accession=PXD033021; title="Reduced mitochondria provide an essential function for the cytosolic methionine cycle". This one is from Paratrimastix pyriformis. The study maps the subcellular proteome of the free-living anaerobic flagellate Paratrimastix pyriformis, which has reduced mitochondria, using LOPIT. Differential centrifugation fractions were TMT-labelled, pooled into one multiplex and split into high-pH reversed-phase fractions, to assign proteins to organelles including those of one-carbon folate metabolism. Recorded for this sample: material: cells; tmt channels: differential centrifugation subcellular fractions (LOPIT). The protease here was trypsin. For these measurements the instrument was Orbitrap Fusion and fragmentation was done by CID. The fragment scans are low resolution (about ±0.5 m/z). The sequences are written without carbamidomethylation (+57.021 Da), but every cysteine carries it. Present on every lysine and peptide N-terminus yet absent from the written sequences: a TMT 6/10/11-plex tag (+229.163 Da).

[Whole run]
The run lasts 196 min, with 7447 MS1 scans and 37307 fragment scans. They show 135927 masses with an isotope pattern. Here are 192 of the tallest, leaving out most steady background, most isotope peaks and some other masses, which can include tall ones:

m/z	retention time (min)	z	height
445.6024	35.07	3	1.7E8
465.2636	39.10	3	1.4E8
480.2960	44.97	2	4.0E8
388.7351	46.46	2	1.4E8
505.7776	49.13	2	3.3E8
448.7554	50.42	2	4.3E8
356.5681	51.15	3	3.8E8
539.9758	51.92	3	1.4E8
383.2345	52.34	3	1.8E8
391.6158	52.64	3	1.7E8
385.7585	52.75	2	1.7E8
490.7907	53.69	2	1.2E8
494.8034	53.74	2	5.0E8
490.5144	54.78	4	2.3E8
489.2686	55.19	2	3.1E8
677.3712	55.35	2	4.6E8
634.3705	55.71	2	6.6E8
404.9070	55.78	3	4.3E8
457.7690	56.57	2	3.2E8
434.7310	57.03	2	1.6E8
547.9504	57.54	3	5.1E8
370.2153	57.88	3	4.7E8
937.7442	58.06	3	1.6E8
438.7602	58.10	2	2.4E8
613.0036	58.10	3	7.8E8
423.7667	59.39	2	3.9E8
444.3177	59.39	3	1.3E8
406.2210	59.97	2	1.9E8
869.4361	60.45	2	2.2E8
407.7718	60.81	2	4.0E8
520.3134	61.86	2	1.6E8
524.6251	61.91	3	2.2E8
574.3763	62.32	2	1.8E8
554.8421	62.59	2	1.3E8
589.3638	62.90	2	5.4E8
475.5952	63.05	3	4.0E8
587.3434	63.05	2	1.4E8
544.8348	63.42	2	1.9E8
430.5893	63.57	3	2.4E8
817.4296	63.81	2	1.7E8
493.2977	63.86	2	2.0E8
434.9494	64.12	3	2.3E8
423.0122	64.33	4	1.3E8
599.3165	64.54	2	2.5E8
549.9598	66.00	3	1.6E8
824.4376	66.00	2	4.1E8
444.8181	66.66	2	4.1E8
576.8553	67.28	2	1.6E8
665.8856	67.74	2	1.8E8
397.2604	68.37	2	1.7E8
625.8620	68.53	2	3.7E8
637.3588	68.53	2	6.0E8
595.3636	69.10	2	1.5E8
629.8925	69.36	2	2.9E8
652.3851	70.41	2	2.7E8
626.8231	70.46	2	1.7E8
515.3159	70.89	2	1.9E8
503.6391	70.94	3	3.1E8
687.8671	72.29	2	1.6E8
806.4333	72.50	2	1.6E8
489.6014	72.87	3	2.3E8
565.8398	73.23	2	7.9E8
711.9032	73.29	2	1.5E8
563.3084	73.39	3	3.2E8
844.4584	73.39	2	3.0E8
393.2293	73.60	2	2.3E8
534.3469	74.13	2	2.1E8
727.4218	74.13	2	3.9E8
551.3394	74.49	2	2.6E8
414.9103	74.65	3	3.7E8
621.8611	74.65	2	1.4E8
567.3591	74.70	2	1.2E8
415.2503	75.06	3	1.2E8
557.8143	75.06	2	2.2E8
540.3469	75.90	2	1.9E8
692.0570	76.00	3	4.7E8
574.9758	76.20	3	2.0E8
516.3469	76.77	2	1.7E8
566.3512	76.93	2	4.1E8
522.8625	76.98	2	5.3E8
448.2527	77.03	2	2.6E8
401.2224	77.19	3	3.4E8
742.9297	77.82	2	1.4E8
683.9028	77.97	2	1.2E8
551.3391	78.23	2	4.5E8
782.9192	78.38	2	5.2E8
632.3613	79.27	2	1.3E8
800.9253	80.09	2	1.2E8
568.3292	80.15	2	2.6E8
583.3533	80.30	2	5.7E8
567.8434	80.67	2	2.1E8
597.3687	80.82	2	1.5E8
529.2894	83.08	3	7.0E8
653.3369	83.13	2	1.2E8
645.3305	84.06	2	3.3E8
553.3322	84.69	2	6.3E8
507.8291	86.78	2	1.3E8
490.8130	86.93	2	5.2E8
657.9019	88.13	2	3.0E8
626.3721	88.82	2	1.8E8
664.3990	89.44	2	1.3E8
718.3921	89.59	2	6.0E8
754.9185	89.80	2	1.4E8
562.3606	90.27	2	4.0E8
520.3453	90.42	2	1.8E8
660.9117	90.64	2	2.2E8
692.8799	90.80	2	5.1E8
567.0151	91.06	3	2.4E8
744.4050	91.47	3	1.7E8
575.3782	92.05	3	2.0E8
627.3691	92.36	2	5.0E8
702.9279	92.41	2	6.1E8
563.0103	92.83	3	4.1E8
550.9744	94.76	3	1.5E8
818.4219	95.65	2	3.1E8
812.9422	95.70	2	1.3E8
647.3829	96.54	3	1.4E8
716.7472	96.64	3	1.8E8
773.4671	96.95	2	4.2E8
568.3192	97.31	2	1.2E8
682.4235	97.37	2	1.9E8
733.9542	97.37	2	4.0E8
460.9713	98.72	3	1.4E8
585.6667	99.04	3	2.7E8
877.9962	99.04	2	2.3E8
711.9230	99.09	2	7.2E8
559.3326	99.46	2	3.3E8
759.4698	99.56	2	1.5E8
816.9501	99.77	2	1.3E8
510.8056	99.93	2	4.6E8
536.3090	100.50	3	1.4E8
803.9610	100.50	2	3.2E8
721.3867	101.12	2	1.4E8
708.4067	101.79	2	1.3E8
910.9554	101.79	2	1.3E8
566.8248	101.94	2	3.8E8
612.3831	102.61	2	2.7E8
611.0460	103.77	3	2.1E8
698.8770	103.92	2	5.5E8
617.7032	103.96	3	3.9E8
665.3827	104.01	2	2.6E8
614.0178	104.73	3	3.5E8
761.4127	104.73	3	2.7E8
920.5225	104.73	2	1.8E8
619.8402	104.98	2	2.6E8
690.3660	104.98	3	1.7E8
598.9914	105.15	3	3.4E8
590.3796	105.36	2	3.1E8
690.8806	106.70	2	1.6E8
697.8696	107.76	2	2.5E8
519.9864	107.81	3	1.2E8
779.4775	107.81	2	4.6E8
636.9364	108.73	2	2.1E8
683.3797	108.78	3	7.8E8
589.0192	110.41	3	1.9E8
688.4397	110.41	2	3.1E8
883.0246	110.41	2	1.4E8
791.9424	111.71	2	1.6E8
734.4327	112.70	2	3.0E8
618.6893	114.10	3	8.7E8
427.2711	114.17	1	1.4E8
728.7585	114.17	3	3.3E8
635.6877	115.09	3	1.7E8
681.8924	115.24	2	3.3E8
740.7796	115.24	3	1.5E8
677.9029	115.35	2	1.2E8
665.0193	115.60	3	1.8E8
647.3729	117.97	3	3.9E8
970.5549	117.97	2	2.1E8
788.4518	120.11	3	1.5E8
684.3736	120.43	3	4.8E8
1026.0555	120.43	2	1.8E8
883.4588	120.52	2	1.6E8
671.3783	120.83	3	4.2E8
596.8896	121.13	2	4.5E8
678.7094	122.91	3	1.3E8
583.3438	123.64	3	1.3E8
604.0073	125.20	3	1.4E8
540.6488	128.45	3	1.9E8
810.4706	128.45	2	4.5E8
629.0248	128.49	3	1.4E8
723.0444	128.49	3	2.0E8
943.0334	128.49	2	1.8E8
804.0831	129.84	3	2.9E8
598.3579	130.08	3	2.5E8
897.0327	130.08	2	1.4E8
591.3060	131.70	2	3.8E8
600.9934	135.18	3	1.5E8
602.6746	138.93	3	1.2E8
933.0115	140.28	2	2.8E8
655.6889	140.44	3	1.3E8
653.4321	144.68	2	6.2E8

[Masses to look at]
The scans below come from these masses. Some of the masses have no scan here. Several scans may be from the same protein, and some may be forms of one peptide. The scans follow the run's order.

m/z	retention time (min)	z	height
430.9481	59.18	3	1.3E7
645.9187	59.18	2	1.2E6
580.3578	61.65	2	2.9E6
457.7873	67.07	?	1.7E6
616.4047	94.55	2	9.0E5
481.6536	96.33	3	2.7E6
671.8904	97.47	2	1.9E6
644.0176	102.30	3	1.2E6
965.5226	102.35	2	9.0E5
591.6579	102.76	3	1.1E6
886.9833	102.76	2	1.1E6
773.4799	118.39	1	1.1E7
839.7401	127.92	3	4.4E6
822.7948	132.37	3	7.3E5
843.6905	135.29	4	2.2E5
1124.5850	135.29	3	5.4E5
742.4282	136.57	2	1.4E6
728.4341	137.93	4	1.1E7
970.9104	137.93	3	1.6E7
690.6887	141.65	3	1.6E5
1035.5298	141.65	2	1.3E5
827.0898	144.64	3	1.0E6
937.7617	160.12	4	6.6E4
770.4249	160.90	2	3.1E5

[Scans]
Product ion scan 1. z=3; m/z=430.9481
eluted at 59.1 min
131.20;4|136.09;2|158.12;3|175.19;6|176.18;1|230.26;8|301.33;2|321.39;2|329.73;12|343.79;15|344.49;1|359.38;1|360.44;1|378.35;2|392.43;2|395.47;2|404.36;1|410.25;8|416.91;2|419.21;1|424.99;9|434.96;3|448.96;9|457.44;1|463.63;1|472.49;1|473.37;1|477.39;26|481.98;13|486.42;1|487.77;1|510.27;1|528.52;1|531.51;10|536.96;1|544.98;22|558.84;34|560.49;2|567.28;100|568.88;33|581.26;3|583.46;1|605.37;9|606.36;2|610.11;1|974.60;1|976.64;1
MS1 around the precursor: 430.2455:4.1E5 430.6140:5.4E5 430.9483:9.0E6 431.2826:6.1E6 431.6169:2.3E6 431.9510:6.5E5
Matches:
#1 VKPLGYR, confident, 99%
From: Thioredoxin domain-containing protein (PAPYR_6745, A0ABQ8UJ37)
Annotated peaks: 136.09 = immonium Y, 158.12 = y1-NH3, 175.19 = y1, 301.33 = a1, 343.79 = b2^2+, 395.47 = y3, 424.99 = prec-H2O^3+, 448.96 = b4^2+, 477.39 = b5^2+, 481.98 = y6^2+, 558.84 = b6^2+, 605.37 = y5, 606.36 = y5 M+1

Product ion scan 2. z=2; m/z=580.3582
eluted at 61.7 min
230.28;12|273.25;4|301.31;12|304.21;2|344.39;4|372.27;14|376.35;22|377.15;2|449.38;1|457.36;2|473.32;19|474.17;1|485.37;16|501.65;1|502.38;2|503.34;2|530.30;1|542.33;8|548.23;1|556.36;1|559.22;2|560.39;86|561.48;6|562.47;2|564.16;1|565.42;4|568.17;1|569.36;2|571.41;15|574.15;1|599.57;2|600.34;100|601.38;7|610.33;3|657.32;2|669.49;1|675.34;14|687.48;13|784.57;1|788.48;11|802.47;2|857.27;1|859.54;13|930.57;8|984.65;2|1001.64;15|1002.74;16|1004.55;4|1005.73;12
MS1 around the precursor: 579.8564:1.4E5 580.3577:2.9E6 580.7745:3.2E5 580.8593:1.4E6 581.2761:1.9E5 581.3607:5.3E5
Matches:
#1 AALDSPK, likely, 75%
#2 AAIDSPK, unlikely, 25%
From: Thioredoxin domain-containing protein (PAPYR_6745, A0ABQ8UJ37)
Annotated peaks under the best match: 273.25 = a1, 301.31 = b1, 344.39 = a2, 372.27 = b2, 376.35 = y1, 377.15 = y1 M+1, 457.36 = a3, 473.32 = y2, 474.17 = y2 M+1, 485.37 = b3, 542.33 = y3-H2O, 560.39 = y3, 561.48 = y3 M+1, 571.41 = prec-H2O^2+, 600.34 = b4, 601.38 = b4 M+1, 657.32 = y4-H2O, 675.34 = y4, 687.48 = b5, 788.48 = y5, 859.54 = y6

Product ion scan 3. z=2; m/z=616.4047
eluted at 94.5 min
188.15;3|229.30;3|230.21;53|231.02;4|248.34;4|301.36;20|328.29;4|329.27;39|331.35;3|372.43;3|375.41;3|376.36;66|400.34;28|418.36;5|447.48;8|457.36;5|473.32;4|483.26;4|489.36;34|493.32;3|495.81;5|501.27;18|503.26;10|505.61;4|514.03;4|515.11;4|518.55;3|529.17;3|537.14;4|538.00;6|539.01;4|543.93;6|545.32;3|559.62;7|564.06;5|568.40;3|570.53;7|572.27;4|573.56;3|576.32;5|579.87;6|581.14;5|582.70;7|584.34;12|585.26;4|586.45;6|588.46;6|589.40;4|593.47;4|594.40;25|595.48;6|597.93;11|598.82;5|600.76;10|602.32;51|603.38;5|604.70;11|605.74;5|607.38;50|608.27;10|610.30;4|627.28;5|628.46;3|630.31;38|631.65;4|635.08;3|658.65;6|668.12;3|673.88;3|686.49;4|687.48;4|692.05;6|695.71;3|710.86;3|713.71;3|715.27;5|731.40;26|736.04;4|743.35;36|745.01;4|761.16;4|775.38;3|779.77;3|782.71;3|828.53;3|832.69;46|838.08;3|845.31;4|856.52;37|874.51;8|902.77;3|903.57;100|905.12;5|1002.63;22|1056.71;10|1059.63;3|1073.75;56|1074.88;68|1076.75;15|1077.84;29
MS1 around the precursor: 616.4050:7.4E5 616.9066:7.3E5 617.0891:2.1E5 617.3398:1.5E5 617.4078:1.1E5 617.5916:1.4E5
Matches:
#1 VATELLK, confident, 99%
From: ABC transporter H family member 2 (PAPYR_7262, A0ABQ8UHH4)
Annotated peaks: 301.36 = a1, 329.27 = b1, 376.36 = y1, 400.34 = b2, 473.32 = a3, 483.26 = b3-H2O, 489.36 = y2, 501.27 = b3, 584.34 = y3-H2O, 585.26 = y3-H2O M+1, 602.32 = y3, 603.38 = y3 M+1, 607.38 = prec-H2O^2+, 630.31 = b4, 731.40 = y4, 743.35 = b5, 832.69 = y5, 856.52 = b6, 903.57 = y6

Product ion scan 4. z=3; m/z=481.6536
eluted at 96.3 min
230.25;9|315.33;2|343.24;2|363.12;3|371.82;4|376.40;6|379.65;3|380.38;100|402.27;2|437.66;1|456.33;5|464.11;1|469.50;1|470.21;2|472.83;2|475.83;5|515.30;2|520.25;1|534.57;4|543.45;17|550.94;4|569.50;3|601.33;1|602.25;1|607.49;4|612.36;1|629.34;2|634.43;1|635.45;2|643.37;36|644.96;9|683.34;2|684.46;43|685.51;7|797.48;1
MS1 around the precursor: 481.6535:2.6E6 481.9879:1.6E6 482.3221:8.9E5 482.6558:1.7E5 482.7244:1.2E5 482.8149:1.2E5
Matches:
#1 LLLDLNRK, confident, 99%
From: ABC transporter H family member 2 (PAPYR_7262, A0ABQ8UHH4)
Annotated peaks: 315.33 = a1, 343.24 = b1, 376.40 = y1, 380.38 = y4^2+, 456.33 = b2, 475.83 = prec-H2O^3+, 534.57 = b7^2+, 550.94 = y7^2+, 569.50 = b3, 629.34 = y3-NH3, 684.46 = b4, 685.51 = b4 M+1

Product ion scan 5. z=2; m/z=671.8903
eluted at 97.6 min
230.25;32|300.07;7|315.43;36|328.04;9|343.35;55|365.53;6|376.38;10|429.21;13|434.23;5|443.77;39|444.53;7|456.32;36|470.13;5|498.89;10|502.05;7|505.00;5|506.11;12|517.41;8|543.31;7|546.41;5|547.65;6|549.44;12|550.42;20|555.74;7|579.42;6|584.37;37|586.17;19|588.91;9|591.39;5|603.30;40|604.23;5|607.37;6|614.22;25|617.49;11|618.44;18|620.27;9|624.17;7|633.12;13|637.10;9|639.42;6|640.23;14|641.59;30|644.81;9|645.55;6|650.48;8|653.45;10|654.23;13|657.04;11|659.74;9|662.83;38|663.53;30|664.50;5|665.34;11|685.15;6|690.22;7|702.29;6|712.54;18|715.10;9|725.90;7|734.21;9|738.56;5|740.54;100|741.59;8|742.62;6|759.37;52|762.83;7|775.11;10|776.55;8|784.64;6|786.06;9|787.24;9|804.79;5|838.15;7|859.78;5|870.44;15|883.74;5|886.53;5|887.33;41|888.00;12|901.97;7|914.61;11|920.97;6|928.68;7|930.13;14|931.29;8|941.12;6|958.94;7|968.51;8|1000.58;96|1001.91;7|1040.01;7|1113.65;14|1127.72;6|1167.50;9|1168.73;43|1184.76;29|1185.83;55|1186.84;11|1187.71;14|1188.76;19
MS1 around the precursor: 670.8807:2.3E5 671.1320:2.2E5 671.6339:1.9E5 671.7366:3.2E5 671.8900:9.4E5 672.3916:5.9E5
Matches:
#1 ILQGVPMAER, confident, 99%
From: ABC transporter H family member 2 (PAPYR_7262, A0ABQ8UHH4)
Annotated peaks: 315.43 = a1, 343.35 = b1, 456.32 = b2, 584.37 = b3, 603.30 = y5, 604.23 = y5 M+1, 641.59 = b4, 662.83 = prec-H2O^2+, 702.29 = y6, 712.54 = a5, 740.54 = b5, 741.59 = b5 M+1, 759.37 = y7, 870.44 = y8-NH3, 887.33 = y8, 968.51 = b7, 1000.58 = y9, 1168.73 = b9

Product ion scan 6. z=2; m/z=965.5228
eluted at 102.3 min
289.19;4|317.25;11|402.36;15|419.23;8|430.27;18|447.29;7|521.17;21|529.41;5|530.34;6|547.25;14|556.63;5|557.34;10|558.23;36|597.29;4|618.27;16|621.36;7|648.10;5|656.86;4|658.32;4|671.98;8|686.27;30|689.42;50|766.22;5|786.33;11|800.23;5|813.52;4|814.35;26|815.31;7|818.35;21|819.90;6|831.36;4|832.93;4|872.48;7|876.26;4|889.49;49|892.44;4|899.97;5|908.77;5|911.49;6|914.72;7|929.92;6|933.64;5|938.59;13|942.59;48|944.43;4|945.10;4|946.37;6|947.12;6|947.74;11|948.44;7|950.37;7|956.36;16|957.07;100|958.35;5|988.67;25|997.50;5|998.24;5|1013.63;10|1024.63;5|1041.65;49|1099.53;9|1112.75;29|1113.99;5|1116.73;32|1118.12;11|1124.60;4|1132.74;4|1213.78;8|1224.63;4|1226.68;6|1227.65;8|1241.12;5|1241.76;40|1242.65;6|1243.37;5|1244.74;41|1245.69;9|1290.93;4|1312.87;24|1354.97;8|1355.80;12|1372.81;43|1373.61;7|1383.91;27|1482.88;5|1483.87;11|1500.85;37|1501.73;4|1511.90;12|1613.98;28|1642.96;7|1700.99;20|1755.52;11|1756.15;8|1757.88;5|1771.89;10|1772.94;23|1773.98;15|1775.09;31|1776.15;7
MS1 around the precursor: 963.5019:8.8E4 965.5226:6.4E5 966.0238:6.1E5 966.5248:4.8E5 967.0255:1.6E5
Matches:
#1 SIQQQQVAEAAQMLR, confident, 99%
From: Intraflagellar transport protein 56 (PAPYR_3056, A0ABQ8URU3)
Annotated peaks: 289.19 = a1, 317.25 = b1, 402.36 = a2, 419.23 = y3, 430.27 = b2, 529.41 = y4-H2O, 547.25 = y4, 558.23 = b3, 618.27 = y5, 686.27 = b4, 689.42 = y6, 814.35 = b5, 815.31 = b5 M+1, 818.35 = y7, 872.48 = y8-NH3, 889.49 = y8, 914.72 = a6, 942.59 = b6, 956.36 = prec-H2O^2+, 988.67 = y9, 1013.63 = a7, 1024.63 = b7-NH3, 1041.65 = b7, 1099.53 = y10-NH3, 1112.75 = b8, 1116.73 = y10, 1213.78 = a9, 1224.63 = b9-NH3, 1226.68 = y11-H2O, 1227.65 = y11-NH3, 1241.76 = b9, 1242.65 = b9 M+1, 1244.74 = y11, 1245.69 = y11 M+1, 1312.87 = b10, 1355.80 = y12-NH3 or a11, 1372.81 = y12, 1373.61 = y12 M+1, 1383.91 = b11, 1482.88 = y13-H2O, 1483.87 = y13-NH3 or a12, 1500.85 = y13, 1501.73 = y13 M+1, 1511.90 = b12, 1613.98 = y14, 1642.96 = b13, 1756.15 = b14

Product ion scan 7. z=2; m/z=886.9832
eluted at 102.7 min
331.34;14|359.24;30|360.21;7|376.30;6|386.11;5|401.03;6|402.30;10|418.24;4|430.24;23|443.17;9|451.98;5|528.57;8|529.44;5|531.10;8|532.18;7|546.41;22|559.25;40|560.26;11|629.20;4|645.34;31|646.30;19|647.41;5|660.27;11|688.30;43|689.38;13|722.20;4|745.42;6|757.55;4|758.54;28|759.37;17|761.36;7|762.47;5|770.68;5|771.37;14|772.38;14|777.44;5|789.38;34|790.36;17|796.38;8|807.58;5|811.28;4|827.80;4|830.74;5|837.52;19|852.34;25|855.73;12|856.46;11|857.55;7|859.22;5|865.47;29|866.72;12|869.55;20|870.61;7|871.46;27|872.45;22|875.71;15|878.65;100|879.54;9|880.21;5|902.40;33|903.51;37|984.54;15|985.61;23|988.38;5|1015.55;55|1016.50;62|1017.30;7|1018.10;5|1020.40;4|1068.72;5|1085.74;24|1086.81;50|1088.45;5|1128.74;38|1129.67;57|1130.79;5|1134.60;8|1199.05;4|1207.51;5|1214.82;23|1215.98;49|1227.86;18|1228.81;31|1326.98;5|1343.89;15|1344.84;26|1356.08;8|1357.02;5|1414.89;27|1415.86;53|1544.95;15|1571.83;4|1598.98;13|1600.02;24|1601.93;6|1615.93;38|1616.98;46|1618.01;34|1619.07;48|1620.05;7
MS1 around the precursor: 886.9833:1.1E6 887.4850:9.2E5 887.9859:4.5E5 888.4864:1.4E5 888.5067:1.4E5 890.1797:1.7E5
Matches:
#1 EAEETLLLVQNER, confident, 99%
From: Intraflagellar transport protein 56 (PAPYR_3056, A0ABQ8URU3)
Annotated peaks: 331.34 = a1, 359.24 = b1, 360.21 = b1 M+1, 402.30 = a2, 418.24 = y3, 430.24 = b2, 546.41 = y4, 559.25 = b3, 560.26 = b3 M+1, 645.34 = y5, 660.27 = a4, 688.30 = b4, 689.38 = b4 M+1, 758.54 = y6, 759.37 = y6 M+1, 761.36 = a5, 771.37 = b5-H2O, 772.38 = b5-NH3, 789.38 = b5, 790.36 = b5 M+1, 871.46 = y7, 902.40 = b6, 984.54 = y8, 1015.55 = b7, 1085.74 = y9, 1128.74 = b8, 1214.82 = y10, 1414.89 = y12, 1598.98 = b12

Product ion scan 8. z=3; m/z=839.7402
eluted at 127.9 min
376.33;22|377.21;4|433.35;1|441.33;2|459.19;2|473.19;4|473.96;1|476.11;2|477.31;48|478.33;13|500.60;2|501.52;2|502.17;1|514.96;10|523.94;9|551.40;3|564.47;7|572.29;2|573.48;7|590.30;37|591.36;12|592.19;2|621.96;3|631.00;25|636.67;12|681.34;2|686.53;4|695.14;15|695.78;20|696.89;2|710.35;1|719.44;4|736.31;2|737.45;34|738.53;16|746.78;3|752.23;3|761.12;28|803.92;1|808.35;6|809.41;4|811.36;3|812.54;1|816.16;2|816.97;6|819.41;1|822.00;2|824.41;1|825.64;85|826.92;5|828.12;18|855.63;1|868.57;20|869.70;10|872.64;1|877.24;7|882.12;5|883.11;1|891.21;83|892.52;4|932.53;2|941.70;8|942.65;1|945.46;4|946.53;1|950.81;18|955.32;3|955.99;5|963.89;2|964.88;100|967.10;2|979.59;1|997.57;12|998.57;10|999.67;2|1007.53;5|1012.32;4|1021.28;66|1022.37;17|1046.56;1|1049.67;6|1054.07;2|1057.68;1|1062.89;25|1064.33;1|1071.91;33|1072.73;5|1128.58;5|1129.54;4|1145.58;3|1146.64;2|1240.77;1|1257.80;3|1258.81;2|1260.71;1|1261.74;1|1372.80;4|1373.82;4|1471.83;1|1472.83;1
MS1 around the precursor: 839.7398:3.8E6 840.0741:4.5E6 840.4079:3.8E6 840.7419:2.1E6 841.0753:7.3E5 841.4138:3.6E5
Matches:
#1 QYDGDHTVDEMEMFLTK, confident, 98%
From: Thioredoxin domain-containing protein (PAPYR_6745, A0ABQ8UJ37)
Annotated peaks: 376.33 = y1, 377.21 = y1 M+1, 473.19 = b6^2+, 477.31 = y2, 478.33 = y2 M+1, 514.96 = b7-H2O^2+, 523.94 = b7^2+, 590.30 = y3, 591.36 = y3 M+1, 631.00 = b9^2+, 695.78 = b10^2+, 719.44 = y4-H2O, 737.45 = y4, 738.53 = y4 M+1, 761.12 = b11^2+, 808.35 = b5, 809.41 = b5 M+1, 825.64 = b12^2+, 868.57 = y5, 869.70 = y5 M+1, 891.21 = b13^2+, 941.70 = y14^2+, 945.46 = b6, 946.53 = b6 M+1, 964.88 = b14^2+, 997.57 = y6, 998.57 = y6 M+1, 1021.28 = b15^2+, 1062.89 = b16-H2O^2+ or b16-NH3^2+, 1071.91 = b16^2+, 1128.58 = y7, 1129.54 = y7 M+1, 1145.58 = b8, 1146.64 = b8 M+1, 1257.80 = y8, 1258.81 = y8 M+1, 1372.80 = y9, 1373.82 = y9 M+1

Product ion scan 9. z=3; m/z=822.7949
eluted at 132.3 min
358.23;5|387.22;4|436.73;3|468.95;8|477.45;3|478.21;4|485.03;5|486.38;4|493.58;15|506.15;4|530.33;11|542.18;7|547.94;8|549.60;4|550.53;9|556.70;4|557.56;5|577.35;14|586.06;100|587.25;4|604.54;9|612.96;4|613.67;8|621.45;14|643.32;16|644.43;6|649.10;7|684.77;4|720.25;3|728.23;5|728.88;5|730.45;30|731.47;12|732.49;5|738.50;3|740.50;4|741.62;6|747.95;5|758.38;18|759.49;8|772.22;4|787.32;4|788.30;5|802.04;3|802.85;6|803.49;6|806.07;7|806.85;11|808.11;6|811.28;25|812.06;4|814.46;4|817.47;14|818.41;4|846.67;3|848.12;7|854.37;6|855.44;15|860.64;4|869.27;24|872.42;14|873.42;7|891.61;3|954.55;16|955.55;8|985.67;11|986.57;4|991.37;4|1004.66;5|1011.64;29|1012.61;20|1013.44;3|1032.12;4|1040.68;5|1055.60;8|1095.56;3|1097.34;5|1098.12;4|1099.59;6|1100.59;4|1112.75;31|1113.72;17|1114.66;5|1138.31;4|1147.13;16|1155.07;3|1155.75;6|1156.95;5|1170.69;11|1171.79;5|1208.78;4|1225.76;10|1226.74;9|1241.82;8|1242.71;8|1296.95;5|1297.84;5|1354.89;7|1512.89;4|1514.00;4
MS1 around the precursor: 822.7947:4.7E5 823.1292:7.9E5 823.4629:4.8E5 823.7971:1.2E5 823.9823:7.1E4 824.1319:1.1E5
Matches:
#1 QTAIDNLNAALTGHSPFVLVR, confident, 99%
From: ABC transporter H family member 2 (PAPYR_7262, A0ABQ8UHH4)
Annotated peaks: 358.23 = b1, 387.22 = y3, 486.38 = y4, 493.58 = b7^2+, 530.33 = b3, 550.53 = b8^2+, 586.06 = b9^2+, 604.54 = y11-H2O^2+, 613.67 = y11^2+, 621.45 = b10^2+, 643.32 = b4, 644.43 = b4 M+1, 649.10 = y12^2+, 730.45 = y6, 731.47 = y6 M+1, 758.38 = b5, 759.49 = b5 M+1, 817.47 = y7, 818.41 = y7 M+1, 855.44 = b6-NH3 or y16^2+, 869.27 = b15^2+, 872.42 = b6, 873.42 = b6 M+1, 954.55 = y8, 955.55 = y8 M+1, 985.67 = b7, 986.57 = b7 M+1, 1004.66 = y19^2+, 1011.64 = y9, 1012.61 = y9 M+1, 1040.68 = b18^2+, 1099.59 = b8, 1100.59 = b8 M+1, 1112.75 = y10, 1113.72 = y10 M+1, 1170.69 = b9, 1171.79 = b9 M+1, 1225.76 = y11, 1226.74 = y11 M+1, 1241.82 = b10, 1242.71 = b10 M+1, 1354.89 = b11, 1512.89 = b13, 1514.00 = b13 M+1

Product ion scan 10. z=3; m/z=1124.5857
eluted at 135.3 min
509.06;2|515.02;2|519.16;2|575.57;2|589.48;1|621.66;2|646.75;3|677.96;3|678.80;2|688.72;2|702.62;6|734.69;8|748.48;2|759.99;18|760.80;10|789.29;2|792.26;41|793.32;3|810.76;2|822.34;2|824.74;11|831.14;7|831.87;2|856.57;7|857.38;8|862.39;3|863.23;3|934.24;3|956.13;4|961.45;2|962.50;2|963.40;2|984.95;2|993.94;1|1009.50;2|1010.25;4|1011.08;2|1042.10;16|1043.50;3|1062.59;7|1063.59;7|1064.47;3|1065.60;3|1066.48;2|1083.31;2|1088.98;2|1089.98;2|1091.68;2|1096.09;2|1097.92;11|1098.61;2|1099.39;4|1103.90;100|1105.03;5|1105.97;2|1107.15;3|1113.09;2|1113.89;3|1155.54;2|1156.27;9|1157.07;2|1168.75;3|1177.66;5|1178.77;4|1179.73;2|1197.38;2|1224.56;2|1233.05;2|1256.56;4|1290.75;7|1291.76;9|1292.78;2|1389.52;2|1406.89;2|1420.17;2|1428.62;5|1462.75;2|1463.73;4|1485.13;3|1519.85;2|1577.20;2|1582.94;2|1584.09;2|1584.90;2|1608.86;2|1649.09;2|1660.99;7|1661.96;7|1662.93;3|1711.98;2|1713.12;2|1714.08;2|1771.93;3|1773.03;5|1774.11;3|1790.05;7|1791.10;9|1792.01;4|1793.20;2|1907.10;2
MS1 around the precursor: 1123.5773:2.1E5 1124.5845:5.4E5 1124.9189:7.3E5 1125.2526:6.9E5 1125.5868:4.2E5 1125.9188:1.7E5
Matches:
#1 AM[Oxidation]ANRPELLLLDEPTGDLDTVNTEIVMR, confident, 99%
From: ABC transporter H family member 2 (PAPYR_7262, A0ABQ8UHH4)
Annotated peaks: 677.96 = b10^2+, 734.69 = b11^2+, 792.26 = b12^2+, 831.14 = y15^2+, 856.57 = b13^2+, 1009.50 = y18^2+, 1062.59 = y9, 1097.92 = b18^2+, 1177.66 = y10, 1178.77 = y10 M+1, 1290.75 = y11, 1291.76 = y23^2+, 1660.99 = y15, 1661.96 = y15 M+1, 1711.98 = b13, 1713.12 = b13 M+1, 1771.93 = y16-H2O, 1790.05 = y16, 1791.10 = b14-H2O

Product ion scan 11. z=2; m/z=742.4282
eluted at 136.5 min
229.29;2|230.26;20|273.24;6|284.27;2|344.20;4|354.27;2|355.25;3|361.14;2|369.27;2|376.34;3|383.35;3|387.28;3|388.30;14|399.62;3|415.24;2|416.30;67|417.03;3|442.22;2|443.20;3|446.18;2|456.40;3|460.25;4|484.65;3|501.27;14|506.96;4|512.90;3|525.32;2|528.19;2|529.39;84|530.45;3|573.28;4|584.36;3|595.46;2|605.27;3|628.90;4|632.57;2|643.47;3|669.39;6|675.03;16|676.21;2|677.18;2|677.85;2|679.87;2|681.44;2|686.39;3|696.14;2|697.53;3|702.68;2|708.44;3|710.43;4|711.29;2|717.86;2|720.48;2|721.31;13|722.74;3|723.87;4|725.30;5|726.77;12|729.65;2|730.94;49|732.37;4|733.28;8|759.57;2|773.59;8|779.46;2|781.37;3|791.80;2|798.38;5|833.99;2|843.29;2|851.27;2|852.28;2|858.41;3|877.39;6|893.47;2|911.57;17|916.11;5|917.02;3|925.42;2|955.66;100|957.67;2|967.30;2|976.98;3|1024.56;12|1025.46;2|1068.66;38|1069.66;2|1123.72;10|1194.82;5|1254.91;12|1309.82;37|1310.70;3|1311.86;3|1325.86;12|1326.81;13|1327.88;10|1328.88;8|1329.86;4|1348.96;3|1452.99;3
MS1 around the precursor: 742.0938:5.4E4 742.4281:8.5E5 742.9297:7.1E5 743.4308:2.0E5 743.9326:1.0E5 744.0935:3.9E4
Matches:
#1 WLPDGLLVADR, confident, 99%
From: Uncharacterized protein (PAPYR_4652, A0ABQ8UKL3)
Annotated peaks: 273.24 = y2-NH3, 344.20 = y3-NH3, 361.14 = y3, 388.30 = a1, 416.30 = b1, 442.22 = y4-H2O, 443.20 = y4-NH3, 460.25 = y4, 501.27 = a2, 529.39 = b2, 530.45 = b2 M+1, 669.39 = y6-NH3, 686.39 = y6, 733.28 = prec-H2O^2+, 798.38 = b5, 893.47 = b6-H2O, 911.57 = b6, 955.66 = y9, 1024.56 = b7, 1025.46 = b7 M+1, 1068.66 = y10, 1069.66 = y10 M+1, 1123.72 = b8, 1194.82 = b9, 1309.82 = b10, 1310.70 = b10 M+1

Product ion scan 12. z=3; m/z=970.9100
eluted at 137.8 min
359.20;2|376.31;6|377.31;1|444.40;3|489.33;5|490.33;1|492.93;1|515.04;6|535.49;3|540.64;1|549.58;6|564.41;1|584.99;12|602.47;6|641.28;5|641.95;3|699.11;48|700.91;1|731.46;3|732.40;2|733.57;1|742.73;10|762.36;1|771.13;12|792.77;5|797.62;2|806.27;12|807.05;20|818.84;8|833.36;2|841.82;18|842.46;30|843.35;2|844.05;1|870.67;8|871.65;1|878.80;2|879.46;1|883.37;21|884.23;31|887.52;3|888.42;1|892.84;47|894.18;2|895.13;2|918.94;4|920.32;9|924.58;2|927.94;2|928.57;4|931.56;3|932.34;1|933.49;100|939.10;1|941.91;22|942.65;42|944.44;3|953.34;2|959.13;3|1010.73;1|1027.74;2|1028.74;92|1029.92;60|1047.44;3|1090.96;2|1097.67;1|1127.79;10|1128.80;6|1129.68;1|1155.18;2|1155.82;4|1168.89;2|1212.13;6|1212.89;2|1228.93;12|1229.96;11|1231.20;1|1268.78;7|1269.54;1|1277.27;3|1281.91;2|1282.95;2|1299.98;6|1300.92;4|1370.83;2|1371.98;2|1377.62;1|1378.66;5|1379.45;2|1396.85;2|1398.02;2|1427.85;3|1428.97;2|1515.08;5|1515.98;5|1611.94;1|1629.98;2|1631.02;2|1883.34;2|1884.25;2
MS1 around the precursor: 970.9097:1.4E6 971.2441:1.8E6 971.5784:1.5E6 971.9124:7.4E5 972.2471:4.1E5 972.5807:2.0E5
Matches:
#1 EGKNPLALDSGAATVPLSELLK, confident, 99%
From: Pyruvate:ferredoxin oxidoreductase (PAPYR_13313, A0ABQ8U3Y7)
Annotated peaks: 376.31 = y1, 377.31 = y1 M+1, 444.40 = b4^2+, 489.33 = y2, 490.33 = y2 M+1, 515.04 = y7^2+, 549.58 = b6^2+, 584.99 = b7^2+, 602.47 = y3, 699.11 = b9^2+, 731.46 = y4, 732.40 = y4 M+1, 742.73 = b10^2+, 771.13 = b11^2+, 806.27 = b12^2+ or y14-H2O^2+, 842.46 = b13^2+, 870.67 = b4-NH3, 871.65 = b4-NH3 M+1, 887.52 = b4, 888.42 = b4 M+1, 892.84 = b14^2+, 931.56 = y6, 933.49 = b15-H2O^2+ or b15-NH3^2+, 941.91 = b15^2+, 1028.74 = y7, 1029.92 = y7 M+1, 1047.44 = b17^2+, 1090.96 = b18^2+, 1127.79 = y8, 1128.80 = y8 M+1, 1155.18 = b19^2+, 1168.89 = b7, 1228.93 = y9, 1229.96 = y9 M+1, 1299.98 = y10, 1300.92 = y10 M+1, 1396.85 = b9, 1398.02 = b9 M+1, 1427.85 = y12, 1428.97 = y12 M+1, 1515.08 = y13, 1515.98 = y13 M+1, 1629.98 = y14, 1631.02 = y14 M+1

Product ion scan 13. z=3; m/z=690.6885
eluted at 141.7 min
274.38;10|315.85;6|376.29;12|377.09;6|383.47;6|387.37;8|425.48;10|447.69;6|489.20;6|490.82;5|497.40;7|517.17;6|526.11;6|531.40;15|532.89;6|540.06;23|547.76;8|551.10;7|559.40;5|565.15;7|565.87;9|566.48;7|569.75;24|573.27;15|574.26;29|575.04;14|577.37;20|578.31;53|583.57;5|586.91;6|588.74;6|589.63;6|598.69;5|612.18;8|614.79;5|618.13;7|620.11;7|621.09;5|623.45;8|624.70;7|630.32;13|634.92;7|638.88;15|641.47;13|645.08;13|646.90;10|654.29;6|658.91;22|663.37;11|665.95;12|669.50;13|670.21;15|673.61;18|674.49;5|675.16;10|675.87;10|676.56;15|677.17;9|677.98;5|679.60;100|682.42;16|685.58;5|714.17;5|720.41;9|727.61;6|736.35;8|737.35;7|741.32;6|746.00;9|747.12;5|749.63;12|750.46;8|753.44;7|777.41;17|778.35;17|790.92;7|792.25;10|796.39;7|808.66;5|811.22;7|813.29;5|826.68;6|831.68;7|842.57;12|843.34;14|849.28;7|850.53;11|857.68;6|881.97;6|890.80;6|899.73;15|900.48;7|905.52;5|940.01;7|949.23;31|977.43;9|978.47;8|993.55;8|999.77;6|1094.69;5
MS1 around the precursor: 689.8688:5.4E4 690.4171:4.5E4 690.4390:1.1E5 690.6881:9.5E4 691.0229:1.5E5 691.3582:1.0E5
Matches:
#1 EDFDLQTSQGFWLVR, probable, 90%
From: Thioredoxin domain-containing protein (PAPYR_6745, A0ABQ8UJ37)
Annotated peaks: 274.38 = y2, 387.37 = y3, 540.06 = b7^2+, 547.76 = y9^2+, 573.27 = y4, 675.87 = b10^2+, 720.41 = y5, 736.35 = b4, 749.63 = b11^2+, 777.41 = y6, 842.57 = b12^2+, 849.28 = b5, 905.52 = y7, 977.43 = b6

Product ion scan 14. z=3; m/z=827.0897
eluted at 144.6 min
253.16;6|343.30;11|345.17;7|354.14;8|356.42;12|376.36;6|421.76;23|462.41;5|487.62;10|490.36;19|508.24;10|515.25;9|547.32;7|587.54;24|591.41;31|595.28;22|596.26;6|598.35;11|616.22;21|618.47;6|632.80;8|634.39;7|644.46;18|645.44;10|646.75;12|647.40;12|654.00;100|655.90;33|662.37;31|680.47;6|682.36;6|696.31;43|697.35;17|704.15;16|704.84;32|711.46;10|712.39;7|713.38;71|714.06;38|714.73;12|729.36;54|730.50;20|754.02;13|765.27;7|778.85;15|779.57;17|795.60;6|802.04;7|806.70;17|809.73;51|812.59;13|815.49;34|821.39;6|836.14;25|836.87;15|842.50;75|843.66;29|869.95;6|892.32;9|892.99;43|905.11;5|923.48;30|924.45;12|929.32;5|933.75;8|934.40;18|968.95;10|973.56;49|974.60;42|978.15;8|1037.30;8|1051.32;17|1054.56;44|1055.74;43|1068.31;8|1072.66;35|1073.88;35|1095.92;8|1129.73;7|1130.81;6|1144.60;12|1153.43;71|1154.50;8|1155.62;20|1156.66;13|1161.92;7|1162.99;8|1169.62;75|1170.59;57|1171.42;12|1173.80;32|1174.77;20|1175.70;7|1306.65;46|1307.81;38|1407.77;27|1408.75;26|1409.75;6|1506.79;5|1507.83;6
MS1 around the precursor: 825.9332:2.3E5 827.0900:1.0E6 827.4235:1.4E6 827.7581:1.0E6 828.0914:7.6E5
Matches:
#1 DGITLLMVTHDMNLTSFADR, confident, 99%
From: ABC transporter H family member 2 (PAPYR_7262, A0ABQ8UHH4)
Annotated peaks: 343.30 = y3-H2O, 345.17 = b1, 462.41 = y8^2+, 490.36 = y4-H2O, 508.24 = y4, 515.25 = b3, 587.54 = b9^2+, 595.28 = y5, 596.26 = y5 M+1, 598.35 = b4-H2O, 616.22 = b4 or y16-H2O^3+, 654.00 = y11^2+, 655.90 = b10^2+ or y17^3+, 696.31 = y6, 697.35 = y6 M+1, 711.46 = b5-H2O, 713.38 = b11^2+, 729.36 = b5, 730.50 = b5 M+1, 754.02 = y13^2+, 778.85 = b12^2+, 809.73 = y7, 821.39 = prec-H2O^3+, 836.14 = b13^2+, 842.50 = b6, 843.66 = b6 M+1, 892.32 = b14^2+, 923.48 = y8, 924.45 = y8 M+1, 973.56 = b7, 1051.32 = b17-H2O^2+, 1054.56 = y9, 1068.31 = y19^2+, 1072.66 = b8, 1095.92 = b18^2+, 1153.43 = b19^2+, 1155.62 = b9-H2O, 1156.66 = b9-H2O M+1, 1169.62 = y10, 1170.59 = y10 M+1, 1173.80 = b9, 1174.77 = b9 M+1, 1306.65 = y11, 1307.81 = y11 M+1, 1407.77 = y12, 1408.75 = y12 M+1, 1506.79 = y13, 1507.83 = y13 M+1

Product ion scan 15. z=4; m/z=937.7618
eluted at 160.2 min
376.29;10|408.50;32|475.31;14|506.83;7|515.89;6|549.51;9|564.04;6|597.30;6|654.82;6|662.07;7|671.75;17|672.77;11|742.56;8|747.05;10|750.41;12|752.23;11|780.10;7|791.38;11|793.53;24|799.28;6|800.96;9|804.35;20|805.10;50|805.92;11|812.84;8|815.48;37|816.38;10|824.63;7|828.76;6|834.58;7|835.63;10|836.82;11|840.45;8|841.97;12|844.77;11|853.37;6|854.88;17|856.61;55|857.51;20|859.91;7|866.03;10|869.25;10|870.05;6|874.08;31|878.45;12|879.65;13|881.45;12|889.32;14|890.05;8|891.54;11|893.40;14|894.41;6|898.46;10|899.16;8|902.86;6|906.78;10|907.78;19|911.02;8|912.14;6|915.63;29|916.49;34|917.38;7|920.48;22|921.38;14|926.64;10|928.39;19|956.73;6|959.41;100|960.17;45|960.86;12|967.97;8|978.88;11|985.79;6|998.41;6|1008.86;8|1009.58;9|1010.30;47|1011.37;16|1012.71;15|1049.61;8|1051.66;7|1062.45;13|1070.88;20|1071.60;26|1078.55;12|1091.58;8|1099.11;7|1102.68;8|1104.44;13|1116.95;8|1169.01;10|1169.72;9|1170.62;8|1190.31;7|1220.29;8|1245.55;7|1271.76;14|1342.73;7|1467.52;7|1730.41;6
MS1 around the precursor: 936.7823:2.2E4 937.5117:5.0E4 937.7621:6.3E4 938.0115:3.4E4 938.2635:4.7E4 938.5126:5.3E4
Matches:
#1 ELAQMM[Oxidation]GYTGSTTLTPLVPPAPFSPVPITQK as its M+1 isotope, possible, 50%
#2 ELAQM[Oxidation]MGYTGSTTLTPLVPPAPFSPVPITQK as its M+1 isotope, unlikely, 35%
From: ABC transporter H family member 2 (PAPYR_7262, A0ABQ8UHH4)
Annotated peaks under the best match: 376.29 = y1, 408.50 = y5^2+, 815.48 = y5, 816.38 = y5 M+1, 911.02 = y15^2+, 959.41 = y16^2+, 1009.58 = y17^2+, 1070.88 = b18^2+, 1116.95 = y19^2+, 1169.72 = b8, 1170.62 = b8 M+1, 1245.55 = y9, 1342.73 = y10

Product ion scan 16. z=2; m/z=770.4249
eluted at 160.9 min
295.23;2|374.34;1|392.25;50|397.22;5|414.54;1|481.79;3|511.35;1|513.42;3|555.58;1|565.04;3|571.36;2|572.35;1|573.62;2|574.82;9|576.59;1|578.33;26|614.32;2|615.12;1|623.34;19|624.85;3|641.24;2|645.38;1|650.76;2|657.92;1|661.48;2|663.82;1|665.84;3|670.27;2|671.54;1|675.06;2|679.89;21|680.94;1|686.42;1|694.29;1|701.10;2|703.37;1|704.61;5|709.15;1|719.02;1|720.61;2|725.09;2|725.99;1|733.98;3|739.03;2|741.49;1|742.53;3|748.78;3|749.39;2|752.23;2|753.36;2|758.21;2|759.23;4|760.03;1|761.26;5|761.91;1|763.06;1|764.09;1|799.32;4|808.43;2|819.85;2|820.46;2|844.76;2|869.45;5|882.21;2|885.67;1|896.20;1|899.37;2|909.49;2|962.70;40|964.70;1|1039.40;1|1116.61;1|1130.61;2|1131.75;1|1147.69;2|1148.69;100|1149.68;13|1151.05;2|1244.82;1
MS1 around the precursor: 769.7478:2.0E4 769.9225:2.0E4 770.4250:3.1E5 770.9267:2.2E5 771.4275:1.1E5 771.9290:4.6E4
Matches:
#1 LAVQTGYWPLY, confident, 99%
From: Pyruvate:ferredoxin oxidoreductase (PAPYR_13313, A0ABQ8U3Y7)
Annotated peaks: 392.25 = y3, 513.42 = b3, 578.33 = y4, 623.34 = b4-H2O, 742.53 = b5, 899.37 = y7, 962.70 = b7, 1148.69 = b8, 1149.68 = b8 M+1

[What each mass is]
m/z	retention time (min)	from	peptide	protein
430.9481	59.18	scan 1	VKPLGYR	Thioredoxin domain-containing protein (A0ABQ8UJ37)
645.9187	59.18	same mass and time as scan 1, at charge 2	VKPLGYR	Thioredoxin domain-containing protein (A0ABQ8UJ37)
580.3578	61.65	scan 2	AALDSPK (I or L uncertain)	Thioredoxin domain-containing protein (A0ABQ8UJ37)
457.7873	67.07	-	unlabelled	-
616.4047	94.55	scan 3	VATELLK	ABC transporter H family member 2 (A0ABQ8UHH4)
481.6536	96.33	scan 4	LLLDLNRK	ABC transporter H family member 2 (A0ABQ8UHH4)
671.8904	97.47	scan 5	ILQGVPMAER	ABC transporter H family member 2 (A0ABQ8UHH4)
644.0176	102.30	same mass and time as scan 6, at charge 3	SIQQQQVAEAAQMLR	Intraflagellar transport protein 56 (A0ABQ8URU3)
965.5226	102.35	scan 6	SIQQQQVAEAAQMLR	Intraflagellar transport protein 56 (A0ABQ8URU3)
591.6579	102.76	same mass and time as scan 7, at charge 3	EAEETLLLVQNER	Intraflagellar transport protein 56 (A0ABQ8URU3)
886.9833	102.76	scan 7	EAEETLLLVQNER	Intraflagellar transport protein 56 (A0ABQ8URU3)
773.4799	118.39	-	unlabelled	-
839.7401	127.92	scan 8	QYDGDHTVDEMEMFLTK	Thioredoxin domain-containing protein (A0ABQ8UJ37)
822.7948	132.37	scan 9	QTAIDNLNAALTGHSPFVLVR	ABC transporter H family member 2 (A0ABQ8UHH4)
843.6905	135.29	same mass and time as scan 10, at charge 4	AM[Oxidation]ANRPELLLLDEPTGDLDTVNTEIVMR	ABC transporter H family member 2 (A0ABQ8UHH4)
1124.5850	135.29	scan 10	AM[Oxidation]ANRPELLLLDEPTGDLDTVNTEIVMR	ABC transporter H family member 2 (A0ABQ8UHH4)
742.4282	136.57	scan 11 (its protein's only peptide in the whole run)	WLPDGLLVADR	Uncharacterized protein (A0ABQ8UKL3) (rests on one peptide)
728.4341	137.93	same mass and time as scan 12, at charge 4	EGKNPLALDSGAATVPLSELLK	Pyruvate:ferredoxin oxidoreductase (A0ABQ8U3Y7)
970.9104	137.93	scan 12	EGKNPLALDSGAATVPLSELLK	Pyruvate:ferredoxin oxidoreductase (A0ABQ8U3Y7)
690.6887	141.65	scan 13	EDFDLQTSQGFWLVR	Thioredoxin domain-containing protein (A0ABQ8UJ37)
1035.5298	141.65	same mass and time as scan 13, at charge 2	EDFDLQTSQGFWLVR	Thioredoxin domain-containing protein (A0ABQ8UJ37)
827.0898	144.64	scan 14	DGITLLMVTHDMNLTSFADR	ABC transporter H family member 2 (A0ABQ8UHH4)
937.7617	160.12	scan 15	ELAQMM[Oxidation]GYTGSTTLTPLVPPAPFSPVPITQK as its M+1 isotope (site uncertain)	ABC transporter H family member 2 (A0ABQ8UHH4)
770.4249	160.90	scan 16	LAVQTGYWPLY	Pyruvate:ferredoxin oxidoreductase (A0ABQ8U3Y7)

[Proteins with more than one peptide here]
- Scans 1, 2, 8 and 13: 4 peptides of Thioredoxin domain-containing protein (PAPYR_6745, A0ABQ8UJ37). These scans cover residues 38-52, 75-81, 119-135 and 191-197 of its 421 residues.
- Scans 3, 4, 5, 9, 10, 14 and 15: 7 peptides of ABC transporter H family member 2 (PAPYR_7262, A0ABQ8UHH4). These scans cover residues 154-163, 166-172, 200-255, 276-296 and 401-431 of its 880 residues.
- Scans 6 and 7: 2 peptides of Intraflagellar transport protein 56 (PAPYR_3056, A0ABQ8URU3). These scans cover residues 419-431 and 531-545 of its 581 residues.
- Scans 12 and 16: 2 peptides of Pyruvate:ferredoxin oxidoreductase (PAPYR_13313, A0ABQ8U3Y7). These scans cover residues 63-73 and 82-103 of its 162 residues.